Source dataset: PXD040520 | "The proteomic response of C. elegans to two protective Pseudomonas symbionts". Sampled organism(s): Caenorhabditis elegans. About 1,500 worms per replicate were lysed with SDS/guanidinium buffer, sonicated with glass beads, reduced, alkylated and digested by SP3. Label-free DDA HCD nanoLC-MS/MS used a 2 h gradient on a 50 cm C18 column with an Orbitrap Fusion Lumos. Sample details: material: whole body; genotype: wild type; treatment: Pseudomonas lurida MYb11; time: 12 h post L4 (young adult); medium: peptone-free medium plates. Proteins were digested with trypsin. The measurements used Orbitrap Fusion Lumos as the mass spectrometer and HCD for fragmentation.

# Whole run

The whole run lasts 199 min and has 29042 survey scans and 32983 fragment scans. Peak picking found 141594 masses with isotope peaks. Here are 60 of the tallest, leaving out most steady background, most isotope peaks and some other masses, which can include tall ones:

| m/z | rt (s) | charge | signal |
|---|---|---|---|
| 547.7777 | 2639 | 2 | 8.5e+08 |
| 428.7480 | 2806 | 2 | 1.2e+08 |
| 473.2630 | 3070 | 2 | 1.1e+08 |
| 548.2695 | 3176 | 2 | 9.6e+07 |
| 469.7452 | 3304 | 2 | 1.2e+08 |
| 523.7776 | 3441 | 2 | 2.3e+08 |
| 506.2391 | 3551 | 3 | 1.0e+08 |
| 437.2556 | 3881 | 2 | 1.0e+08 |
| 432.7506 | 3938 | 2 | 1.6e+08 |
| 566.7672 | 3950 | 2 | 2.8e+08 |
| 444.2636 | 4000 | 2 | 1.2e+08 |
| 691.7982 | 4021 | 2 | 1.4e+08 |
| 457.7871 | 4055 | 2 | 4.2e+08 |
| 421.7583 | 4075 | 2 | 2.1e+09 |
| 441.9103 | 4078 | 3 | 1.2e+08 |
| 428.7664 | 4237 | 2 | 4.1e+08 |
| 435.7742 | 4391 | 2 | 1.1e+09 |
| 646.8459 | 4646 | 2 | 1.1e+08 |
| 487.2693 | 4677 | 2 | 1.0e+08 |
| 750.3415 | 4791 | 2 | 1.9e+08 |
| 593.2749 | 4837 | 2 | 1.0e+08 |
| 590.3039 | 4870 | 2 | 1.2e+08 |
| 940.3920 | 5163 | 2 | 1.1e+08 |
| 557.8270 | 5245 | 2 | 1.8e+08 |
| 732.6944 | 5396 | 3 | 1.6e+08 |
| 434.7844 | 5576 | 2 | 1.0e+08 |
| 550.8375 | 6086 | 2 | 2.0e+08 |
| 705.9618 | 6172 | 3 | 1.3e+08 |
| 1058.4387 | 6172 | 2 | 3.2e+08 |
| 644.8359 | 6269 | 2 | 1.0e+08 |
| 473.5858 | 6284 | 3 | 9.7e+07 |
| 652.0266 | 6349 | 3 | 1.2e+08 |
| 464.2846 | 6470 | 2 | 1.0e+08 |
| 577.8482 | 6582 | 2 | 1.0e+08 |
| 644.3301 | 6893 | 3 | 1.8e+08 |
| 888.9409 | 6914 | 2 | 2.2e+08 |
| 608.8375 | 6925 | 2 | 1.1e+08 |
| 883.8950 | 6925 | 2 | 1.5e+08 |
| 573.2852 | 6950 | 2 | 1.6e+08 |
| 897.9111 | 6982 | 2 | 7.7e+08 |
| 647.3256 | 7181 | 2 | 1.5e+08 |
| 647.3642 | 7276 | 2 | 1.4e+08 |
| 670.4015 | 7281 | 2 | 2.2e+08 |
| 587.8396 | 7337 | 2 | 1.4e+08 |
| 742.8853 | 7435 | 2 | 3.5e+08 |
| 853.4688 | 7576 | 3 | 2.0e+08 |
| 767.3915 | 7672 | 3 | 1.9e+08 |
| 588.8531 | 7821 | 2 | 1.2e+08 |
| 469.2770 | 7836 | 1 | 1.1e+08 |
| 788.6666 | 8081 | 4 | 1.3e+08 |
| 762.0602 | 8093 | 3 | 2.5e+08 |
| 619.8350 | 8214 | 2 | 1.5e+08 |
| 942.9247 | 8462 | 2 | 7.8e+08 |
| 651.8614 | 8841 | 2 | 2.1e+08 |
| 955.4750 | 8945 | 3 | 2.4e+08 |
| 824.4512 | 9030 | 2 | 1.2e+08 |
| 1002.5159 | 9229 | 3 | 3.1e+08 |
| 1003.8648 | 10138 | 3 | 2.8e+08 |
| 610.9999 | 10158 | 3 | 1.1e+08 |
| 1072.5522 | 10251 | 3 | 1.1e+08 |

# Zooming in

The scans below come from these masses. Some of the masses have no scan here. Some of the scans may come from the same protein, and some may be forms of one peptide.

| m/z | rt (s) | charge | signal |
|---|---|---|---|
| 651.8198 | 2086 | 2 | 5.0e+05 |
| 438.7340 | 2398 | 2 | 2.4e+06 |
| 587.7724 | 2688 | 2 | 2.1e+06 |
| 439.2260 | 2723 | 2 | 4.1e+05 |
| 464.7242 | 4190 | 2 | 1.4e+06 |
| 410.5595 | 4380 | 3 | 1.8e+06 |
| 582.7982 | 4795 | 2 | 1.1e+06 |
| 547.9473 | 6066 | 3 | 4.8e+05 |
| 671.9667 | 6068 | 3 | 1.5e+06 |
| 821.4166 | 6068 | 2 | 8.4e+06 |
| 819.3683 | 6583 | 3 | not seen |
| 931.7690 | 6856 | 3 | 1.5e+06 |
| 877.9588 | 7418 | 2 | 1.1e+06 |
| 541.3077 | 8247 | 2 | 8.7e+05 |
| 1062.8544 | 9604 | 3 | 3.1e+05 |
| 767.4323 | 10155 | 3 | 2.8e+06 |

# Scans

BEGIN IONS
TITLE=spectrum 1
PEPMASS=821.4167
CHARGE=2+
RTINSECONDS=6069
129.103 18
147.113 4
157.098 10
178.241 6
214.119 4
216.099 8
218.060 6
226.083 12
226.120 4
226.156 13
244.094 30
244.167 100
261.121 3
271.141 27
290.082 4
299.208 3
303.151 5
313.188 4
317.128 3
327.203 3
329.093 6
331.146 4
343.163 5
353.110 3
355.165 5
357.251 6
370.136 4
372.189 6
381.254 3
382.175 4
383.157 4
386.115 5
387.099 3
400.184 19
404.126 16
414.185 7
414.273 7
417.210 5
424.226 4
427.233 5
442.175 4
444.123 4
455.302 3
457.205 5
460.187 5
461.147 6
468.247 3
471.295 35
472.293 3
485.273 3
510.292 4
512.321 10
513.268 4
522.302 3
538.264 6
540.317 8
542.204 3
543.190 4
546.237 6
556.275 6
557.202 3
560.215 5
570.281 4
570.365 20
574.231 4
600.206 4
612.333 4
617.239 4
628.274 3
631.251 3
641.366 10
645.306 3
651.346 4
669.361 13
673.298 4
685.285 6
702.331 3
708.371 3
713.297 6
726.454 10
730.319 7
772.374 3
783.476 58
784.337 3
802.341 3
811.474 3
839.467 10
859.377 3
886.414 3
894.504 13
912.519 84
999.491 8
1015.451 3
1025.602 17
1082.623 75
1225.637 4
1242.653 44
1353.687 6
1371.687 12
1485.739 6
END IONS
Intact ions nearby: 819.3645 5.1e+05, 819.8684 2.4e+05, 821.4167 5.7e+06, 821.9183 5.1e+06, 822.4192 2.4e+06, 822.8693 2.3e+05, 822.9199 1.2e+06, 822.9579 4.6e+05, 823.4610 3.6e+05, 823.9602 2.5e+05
Leading candidate: GVNEC(cam)GIEGGVVGGIPK
P(correct): 99%
From: Peptidase C1A papain C-terminal domain-containing protein (cpr-9, Q20950)
Explained peaks:
ion	m/z
a2+	129.10
y1+	147.11
b2+	157.10
int(VN)	214.12
int(NE-CO)	216.10
int(C(cam)G)	218.06
int(NE-H2O)	226.08
y2-H2O+	226.16
int(NE)	244.09
y2+	244.17
b3+	271.14
int(EC(cam))	290.08
int(GGVV)	313.19
int(VGGI)	327.20
int(C(cam)GI)	331.15
int(VNE)	343.16
y3+	357.25
a4+	372.19
b4-H2O+	382.18
b4-NH3+	383.16
int(NEC(cam)-H2O)	386.12
b4+	400.18
int(NEC(cam))	404.13
y4+	414.27
int(EC(cam)GI)	460.19
int(NEC(cam)G)	461.15
y5+	471.30
b5-H2O+	542.20
b5-NH3+	543.19
b5+	560.22
y6+	570.37
b6-NH3+	600.21
b6+	617.24
a7+	702.33
b7-NH3+	713.30
y8+	726.45
b7+	730.32
y9+	783.48
y10-H2O+	894.50
y10+	912.52
y11+	1025.60
y12+	1082.62
y13-NH3+	1225.64
y13+	1242.65
y14-H2O+	1353.69
y14+	1371.69
y15+	1485.74

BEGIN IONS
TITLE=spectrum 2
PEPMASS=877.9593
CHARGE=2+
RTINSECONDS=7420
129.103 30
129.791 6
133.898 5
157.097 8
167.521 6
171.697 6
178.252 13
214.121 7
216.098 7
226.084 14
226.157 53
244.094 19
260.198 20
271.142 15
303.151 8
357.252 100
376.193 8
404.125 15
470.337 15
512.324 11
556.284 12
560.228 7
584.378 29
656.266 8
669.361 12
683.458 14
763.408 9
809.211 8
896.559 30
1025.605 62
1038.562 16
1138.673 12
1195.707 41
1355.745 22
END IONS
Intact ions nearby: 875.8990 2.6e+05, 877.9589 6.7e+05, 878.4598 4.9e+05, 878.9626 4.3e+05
Against scan 1, the neutral mass is about 113.09 Da heavier. The peaks in common include that scan's b2+ and b3+. Shifted by that mass: scan 1's y1+ to 260.20 (y2+ here), y2+ to 357.25 (y3+ here), y3+ to 470.34 (y4+ here), y5+ to 584.38 (y6+ here), y9+ to 896.56 (y10+ here).
Leading candidate: GVNEC(cam)GIEGGVVGGIPKL
P(correct): 99%
From: Peptidase C1A papain C-terminal domain-containing protein (cpr-9, Q20950)
Explained peaks:
ion	m/z
a2+	129.10
b2+	157.10
int(VN)	214.12
int(NE-CO)	216.10
int(NE-H2O)	226.08
int(PK)	226.16
int(NE)	244.09
y2+	260.20
b3+	271.14
y3+	357.25
int(NEC(cam))	404.13
y4+	470.34
y6+	584.38
y14-H2O++	669.36
y10+	896.56
y11+	1025.61
y13+	1195.71
y14+	1355.75

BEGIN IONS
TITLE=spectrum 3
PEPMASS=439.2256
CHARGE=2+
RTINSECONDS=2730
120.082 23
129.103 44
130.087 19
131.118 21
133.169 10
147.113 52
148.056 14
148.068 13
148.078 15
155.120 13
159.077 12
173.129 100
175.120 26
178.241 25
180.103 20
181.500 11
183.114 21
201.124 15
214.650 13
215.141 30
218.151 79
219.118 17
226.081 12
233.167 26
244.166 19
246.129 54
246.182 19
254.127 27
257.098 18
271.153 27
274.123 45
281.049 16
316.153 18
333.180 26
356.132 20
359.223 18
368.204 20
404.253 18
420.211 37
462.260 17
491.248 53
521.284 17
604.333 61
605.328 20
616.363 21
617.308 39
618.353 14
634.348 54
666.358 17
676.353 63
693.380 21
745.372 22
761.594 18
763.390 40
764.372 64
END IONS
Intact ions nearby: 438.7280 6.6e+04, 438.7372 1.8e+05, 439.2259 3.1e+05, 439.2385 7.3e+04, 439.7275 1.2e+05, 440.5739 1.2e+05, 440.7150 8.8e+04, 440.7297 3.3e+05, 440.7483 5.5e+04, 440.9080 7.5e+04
Leading candidate: IC(cam)IASN(deam)AK
P(correct): 99%
From: Peptidase C1A papain C-terminal domain-containing protein (cpr-9, Q20950)
Explained peaks:
ion	m/z
y1-H2O+	129.10
y1-NH3+	130.09
y1+	147.11
y2-NH3+	201.12
y2+	218.15
y5++	246.13
b2+	274.12
y3-NH3+	316.15
y3+	333.18
y4+	420.21
y5+	491.25
y6+	604.33
y7+	764.37

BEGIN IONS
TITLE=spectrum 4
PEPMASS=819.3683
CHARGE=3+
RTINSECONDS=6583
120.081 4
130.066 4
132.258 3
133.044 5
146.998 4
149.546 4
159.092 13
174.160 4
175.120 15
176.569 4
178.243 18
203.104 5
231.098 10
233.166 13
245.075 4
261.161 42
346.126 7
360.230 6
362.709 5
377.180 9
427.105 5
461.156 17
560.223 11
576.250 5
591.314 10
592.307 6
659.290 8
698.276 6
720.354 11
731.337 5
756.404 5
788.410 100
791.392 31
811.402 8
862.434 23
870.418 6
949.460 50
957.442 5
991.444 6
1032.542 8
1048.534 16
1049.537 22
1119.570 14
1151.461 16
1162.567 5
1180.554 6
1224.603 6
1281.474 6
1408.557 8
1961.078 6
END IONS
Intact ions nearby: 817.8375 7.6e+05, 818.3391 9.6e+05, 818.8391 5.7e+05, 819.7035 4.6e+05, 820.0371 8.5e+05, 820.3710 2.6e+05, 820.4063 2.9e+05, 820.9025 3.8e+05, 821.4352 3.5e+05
Leading candidate: IRDQSSC(cam)GSC(cam)WAVSAAETISDR
P(correct): 99%
From: Peptidase C1A papain C-terminal domain-containing protein (cpr-9, Q20950)
Explained peaks:
ion	m/z
immonium C(cam)	133.04
immonium W	159.09
y1+	175.12
y3+	377.18
y5+	591.31
y6+	720.35
y7+	791.39
y8+	862.43
y9+	949.46
b9+	991.44
y10+	1048.53
y11+	1119.57
b10+	1151.46

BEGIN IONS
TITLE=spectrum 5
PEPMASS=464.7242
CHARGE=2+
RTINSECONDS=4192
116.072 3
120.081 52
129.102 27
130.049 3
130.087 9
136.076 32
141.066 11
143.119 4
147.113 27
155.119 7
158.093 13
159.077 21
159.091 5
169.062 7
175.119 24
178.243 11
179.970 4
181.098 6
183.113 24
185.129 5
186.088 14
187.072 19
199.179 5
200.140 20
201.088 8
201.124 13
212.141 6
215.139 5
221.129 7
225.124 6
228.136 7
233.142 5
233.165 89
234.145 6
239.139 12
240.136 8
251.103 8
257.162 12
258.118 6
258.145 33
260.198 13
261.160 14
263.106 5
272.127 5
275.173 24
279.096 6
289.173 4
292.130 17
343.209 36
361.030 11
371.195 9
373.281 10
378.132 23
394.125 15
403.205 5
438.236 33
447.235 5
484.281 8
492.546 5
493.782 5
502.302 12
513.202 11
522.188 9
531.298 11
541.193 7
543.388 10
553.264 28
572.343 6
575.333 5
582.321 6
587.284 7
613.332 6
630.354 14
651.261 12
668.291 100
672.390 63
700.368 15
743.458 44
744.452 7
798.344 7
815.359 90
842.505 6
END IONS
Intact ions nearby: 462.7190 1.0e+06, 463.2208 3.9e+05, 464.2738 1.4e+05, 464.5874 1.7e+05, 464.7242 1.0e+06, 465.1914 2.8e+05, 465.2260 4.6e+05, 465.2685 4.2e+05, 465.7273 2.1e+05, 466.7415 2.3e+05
Leading candidate: LFDDYQK
P(correct): 99%
From: Dolichyl-diphosphooligosaccharide--protein glycosyltransferase subunit dad-1 (dad-1, P52872)
Explained peaks:
ion	m/z
immonium F	120.08
y1-H2O+	129.10
y1-NH3+	130.09
immonium Y	136.08
y1+	147.11
a2+	233.17
int(DY-CO)	251.10
y2-H2O+	257.16
y2-NH3+	258.15
b2+	261.16
int(FD)	263.11
y2+	275.17
int(DY)	279.10
int(YQ)	292.13
int(FDD)	378.13
int(DDY)	394.13
y3+	438.24
int(DDYQ)	522.19
int(FDDY)	541.19
y4+	553.26
y5-NH3+	651.26
y5+	668.29
y6+	815.36

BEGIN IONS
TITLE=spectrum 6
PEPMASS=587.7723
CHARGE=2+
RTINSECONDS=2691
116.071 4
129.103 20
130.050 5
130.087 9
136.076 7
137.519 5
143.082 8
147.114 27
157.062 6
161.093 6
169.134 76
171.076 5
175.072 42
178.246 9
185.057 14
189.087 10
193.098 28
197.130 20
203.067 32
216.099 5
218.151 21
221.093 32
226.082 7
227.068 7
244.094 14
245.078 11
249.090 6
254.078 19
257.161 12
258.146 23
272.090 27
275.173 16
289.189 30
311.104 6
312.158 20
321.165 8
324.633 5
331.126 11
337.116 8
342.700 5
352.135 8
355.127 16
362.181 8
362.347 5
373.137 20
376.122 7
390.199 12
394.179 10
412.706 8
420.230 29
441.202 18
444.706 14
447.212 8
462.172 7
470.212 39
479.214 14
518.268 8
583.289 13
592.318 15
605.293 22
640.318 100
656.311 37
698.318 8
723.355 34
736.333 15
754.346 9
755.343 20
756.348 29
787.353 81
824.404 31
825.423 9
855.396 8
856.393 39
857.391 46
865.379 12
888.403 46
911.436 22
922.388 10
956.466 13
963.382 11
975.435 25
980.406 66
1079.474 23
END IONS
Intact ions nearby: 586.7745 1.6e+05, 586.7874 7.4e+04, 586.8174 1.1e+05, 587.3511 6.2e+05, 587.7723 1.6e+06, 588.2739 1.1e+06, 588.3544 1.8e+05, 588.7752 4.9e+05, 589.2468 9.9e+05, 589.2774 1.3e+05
Leading candidate: GYVTGGSYQDK
P(correct): 55%
Other possibilities: GYVTGGSYDQK - 35%
The order of two neighbouring residues is in doubt.
From: Peptidase C1A papain C-terminal domain-containing protein (cpr-9, Q20950), if the peptide is right
Explained peaks for the leading candidate:
ion	m/z
y1-H2O+	129.10
y1-NH3+	130.09
immonium Y	136.08
y1+	147.11
a2+	193.10
b2+	221.09
y3+	390.20
y7-H2O+	736.33
y7+	754.35
y8+	855.40

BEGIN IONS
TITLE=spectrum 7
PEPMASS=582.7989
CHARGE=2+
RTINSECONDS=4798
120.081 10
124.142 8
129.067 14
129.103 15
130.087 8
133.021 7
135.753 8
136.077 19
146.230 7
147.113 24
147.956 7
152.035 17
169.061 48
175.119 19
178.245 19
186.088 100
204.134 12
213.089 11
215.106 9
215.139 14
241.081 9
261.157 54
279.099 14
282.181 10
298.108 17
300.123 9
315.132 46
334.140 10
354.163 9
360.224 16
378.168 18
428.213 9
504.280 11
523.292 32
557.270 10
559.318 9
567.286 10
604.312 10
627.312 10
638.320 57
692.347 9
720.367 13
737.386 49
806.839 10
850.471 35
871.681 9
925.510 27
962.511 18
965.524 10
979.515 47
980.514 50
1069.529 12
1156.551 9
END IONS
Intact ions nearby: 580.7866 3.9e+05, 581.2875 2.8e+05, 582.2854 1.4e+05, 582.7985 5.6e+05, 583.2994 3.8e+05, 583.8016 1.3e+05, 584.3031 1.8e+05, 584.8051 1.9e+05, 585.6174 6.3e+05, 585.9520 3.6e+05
Leading candidate: GQELVDYVNK
P(correct): 99%
From: Peptidase C1A papain C-terminal domain-containing protein (cpr-9, Q20950)
Explained peaks:
ion	m/z
y1-H2O+	129.10
y1-NH3+	130.09
immonium Y	136.08
y1+	147.11
b2-NH3+	169.06
b2+	186.09
int(VD)	215.11
y2+	261.16
int(DY)	279.10
b3-NH3+	298.11
b3+	315.13
y3+	360.22
int(VDY)	378.17
b4+	428.21
y4+	523.29
y5+	638.32
y6-NH3+	720.37
y6+	737.39
y7+	850.47
y8+	979.52
y8+ iso1	980.51

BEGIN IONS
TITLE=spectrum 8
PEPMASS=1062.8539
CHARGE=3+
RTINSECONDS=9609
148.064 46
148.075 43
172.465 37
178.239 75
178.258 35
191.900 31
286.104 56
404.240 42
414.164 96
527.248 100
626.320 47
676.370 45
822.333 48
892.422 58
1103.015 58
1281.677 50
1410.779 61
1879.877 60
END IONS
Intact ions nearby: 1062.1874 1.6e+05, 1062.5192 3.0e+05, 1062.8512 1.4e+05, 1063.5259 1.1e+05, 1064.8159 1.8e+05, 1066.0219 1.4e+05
Leading candidate: unknown

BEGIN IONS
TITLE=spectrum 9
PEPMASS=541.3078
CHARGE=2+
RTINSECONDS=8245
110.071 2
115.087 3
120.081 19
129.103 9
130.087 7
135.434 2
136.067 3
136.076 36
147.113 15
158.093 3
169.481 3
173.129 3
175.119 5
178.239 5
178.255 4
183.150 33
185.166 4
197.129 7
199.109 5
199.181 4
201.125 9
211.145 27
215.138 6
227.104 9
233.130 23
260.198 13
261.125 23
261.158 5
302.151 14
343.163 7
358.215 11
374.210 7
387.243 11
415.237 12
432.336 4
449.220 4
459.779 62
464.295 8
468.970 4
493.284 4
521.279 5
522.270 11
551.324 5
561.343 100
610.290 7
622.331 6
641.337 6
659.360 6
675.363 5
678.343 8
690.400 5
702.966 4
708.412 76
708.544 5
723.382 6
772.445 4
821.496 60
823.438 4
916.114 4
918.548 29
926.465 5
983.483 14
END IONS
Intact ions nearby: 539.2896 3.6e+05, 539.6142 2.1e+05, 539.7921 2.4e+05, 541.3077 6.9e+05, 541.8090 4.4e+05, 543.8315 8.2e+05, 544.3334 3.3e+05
Leading candidate: YPLFPGFIK
P(correct): 99%
From: Lon protease homolog, mitochondrial (lonp-1, O44952)
Explained peaks:
ion	m/z
immonium F	120.08
y1-H2O+	129.10
y1-NH3+	130.09
immonium Y	136.08
y1+	147.11
int(PL-CO)	183.15
int(PL)	211.15
a2+	233.13
y2+	260.20
b2+	261.13
int(FPG)	302.15
int(PLF)	358.22
b3+	374.21
int(LFPG)	415.24
int(FPGF)	449.22
y8++	459.78
a4+	493.28
b4+	521.28
y5+	561.34
int(PLFPGF)	659.36
y6+	708.41
y7+	821.50
y8+	918.55

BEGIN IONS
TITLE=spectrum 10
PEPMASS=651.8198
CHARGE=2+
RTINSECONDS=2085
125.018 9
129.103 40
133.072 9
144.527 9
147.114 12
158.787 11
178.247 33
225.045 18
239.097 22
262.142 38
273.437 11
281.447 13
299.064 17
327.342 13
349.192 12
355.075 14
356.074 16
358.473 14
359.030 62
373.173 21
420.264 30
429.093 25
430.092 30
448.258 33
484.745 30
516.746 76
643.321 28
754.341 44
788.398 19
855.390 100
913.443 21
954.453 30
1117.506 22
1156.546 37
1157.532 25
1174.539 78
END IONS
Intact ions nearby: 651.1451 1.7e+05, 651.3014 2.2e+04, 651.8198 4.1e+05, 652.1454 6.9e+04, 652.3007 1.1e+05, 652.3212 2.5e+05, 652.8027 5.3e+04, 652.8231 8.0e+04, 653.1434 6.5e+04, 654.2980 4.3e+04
Leading candidate: KGYVTGGSYQDK
P(correct): 99%
From: Peptidase C1A papain C-terminal domain-containing protein (cpr-9, Q20950)
Explained peaks:
ion	m/z
y1-H2O+	129.10
y1+	147.11
y2+	262.14
b3+	349.19
y3-NH3+	373.17
a4+	420.26
b4+	448.26
precursor-NH3++	643.32
y7+	754.34
y8+	855.39
b9+	913.44
y9+	954.45
y10+	1117.51
b11+	1156.55
y11-NH3+	1157.53
y11+	1174.54

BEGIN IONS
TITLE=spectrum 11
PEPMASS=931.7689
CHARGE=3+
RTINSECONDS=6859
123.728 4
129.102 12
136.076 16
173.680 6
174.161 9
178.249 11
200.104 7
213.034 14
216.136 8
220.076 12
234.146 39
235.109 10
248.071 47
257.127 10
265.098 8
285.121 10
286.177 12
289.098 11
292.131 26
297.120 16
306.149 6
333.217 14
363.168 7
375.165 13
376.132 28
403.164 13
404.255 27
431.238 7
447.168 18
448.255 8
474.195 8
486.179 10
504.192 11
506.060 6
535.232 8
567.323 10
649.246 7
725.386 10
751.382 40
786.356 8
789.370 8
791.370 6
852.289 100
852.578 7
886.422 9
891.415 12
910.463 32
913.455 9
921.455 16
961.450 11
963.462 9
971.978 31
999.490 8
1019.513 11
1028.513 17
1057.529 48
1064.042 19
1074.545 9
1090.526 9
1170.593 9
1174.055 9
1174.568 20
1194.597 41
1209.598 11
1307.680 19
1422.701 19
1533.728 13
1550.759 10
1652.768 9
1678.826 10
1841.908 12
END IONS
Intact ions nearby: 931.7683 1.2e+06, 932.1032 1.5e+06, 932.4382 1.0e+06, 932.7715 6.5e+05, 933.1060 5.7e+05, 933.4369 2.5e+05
Leading candidate: SC(cam)QAGYALTYQQDLHFGQSAYAVSK
P(correct): 99%
From: Peptidase C1A papain C-terminal domain-containing protein (cpr-9, Q20950)
Explained peaks:
ion	m/z
y1-H2O+	129.10
immonium Y	136.08
int(QA)	200.10
y2-H2O+	216.14
a2+	220.08
y2+	234.15
int(YA)	235.11
b2+	248.07
int(QQ)	257.13
int(ALT)	286.18
int(C(cam)Q)	289.10
int(YQ)	292.13
int(AYA)	306.15
y3+	333.22
int(AGYA)	363.17
b3+	376.13
y4+	404.26
b4+	447.17
b5-H2O+	486.18
b5+	504.19
y5+	567.32
b6-H2O+	649.25
y7+	725.39
y9+	910.46
y16++	921.46
y17-NH3++	963.46
y17++	971.98
y18-H2O++	1019.51
y18++	1028.51
y10+	1057.53
y19++	1064.04
y21++	1174.06
y11+	1194.60
y22++	1209.60
y12+	1307.68
y13+	1422.70
y14-NH3+	1533.73
y14+	1550.76
y15+	1678.83
y16+	1841.91

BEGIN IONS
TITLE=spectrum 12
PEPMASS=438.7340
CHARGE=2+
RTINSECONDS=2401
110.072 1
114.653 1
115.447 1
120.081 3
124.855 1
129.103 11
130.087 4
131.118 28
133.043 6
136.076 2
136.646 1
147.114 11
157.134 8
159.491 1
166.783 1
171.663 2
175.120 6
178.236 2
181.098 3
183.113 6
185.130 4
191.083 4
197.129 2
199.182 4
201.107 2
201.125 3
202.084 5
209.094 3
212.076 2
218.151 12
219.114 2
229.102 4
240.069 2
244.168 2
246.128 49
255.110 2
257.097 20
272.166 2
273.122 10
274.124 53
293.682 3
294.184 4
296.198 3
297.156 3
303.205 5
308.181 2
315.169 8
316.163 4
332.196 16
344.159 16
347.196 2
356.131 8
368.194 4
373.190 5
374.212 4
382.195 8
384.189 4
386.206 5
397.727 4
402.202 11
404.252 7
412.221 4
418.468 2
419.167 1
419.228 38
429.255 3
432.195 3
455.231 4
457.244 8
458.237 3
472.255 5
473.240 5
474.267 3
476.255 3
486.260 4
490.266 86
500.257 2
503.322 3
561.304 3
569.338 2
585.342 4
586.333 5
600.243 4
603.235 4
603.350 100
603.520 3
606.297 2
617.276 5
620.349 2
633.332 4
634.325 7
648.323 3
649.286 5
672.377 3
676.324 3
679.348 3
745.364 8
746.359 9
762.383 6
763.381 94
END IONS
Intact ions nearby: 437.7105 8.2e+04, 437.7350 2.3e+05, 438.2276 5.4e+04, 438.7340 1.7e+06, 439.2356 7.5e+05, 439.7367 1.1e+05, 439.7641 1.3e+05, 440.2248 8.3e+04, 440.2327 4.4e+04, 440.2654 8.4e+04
Against scan 3, the neutral mass is about 0.98 Da lighter. The peaks in common include that scan's b2+, y1+ and y2+. Shifted by that mass: scan 3's y3+ to 332.20, y4+ to 419.23, y5+ to 490.27, y6+ to 603.35, y7+ to 763.38.
Leading candidate: IC(cam)IASNAK
P(correct): 99%
From: Peptidase C1A papain C-terminal domain-containing protein (cpr-9, Q20950)
Explained peaks:
ion	m/z
y1-H2O+	129.10
y1-NH3+	130.09
immonium C(cam)	133.04
y1+	147.11
int(IA-CO)	157.13
int(IA)	185.13
y2-NH3+	201.13
int(SN)	202.08
y2+	218.15
a2+	246.13
int(ASN-H2O)	255.11
int(ASN)	273.12
b2+	274.12
y3-NH3+	315.17
y3+	332.20
int(ASNA)	344.16
y7-H2O++	373.19
y7++	382.20
int(IASN)	386.21
y4-NH3+	402.20
y4+	419.23
int(C(cam)IAS)	432.20
y5-H2O+	472.26
y5-NH3+	473.24
y5+	490.27
y6-H2O+	585.34
y6+	603.35
y7-H2O+	745.36
y7-NH3+	746.36
y7+	763.38

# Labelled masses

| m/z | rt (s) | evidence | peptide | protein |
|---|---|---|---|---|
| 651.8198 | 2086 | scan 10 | KGYVTGGSYQDK | cpr-9 |
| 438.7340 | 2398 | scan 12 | IC(cam)IASNAK | cpr-9 |
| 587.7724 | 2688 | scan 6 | GYVTGGSYQDK (uncertain) | cpr-9, if the peptide is right |
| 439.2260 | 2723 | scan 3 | IC(cam)IASN(deam)AK | cpr-9 |
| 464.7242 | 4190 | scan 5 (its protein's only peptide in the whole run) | LFDDYQK | dad-1 (rests on one peptide) |
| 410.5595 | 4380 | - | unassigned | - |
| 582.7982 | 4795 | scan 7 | GQELVDYVNK | cpr-9 |
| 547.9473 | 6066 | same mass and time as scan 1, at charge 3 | GVNEC(cam)GIEGGVVGGIPK | cpr-9 |
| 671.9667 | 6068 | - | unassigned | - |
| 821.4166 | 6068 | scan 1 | GVNEC(cam)GIEGGVVGGIPK | cpr-9 |
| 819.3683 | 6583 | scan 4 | IRDQSSC(cam)GSC(cam)WAVSAAETISDR | cpr-9 |
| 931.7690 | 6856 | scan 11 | SC(cam)QAGYALTYQQDLHFGQSAYAVSK | cpr-9 |
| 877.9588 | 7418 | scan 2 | GVNEC(cam)GIEGGVVGGIPKL | cpr-9 |
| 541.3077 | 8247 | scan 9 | YPLFPGFIK | lonp-1 |
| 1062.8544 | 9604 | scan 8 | unassigned | - |
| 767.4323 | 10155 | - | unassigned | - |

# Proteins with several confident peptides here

- Scans 1, 2, 3, 4, 7, 10, 11 and 12: 7 peptides of Peptidase C1A papain C-terminal domain-containing protein (cpr-9, Q20950). These scans cover residues 37-46, 116-145, 182-193, 229-253 and 334-351 of its 351 residues. Scan 6 may belong here too.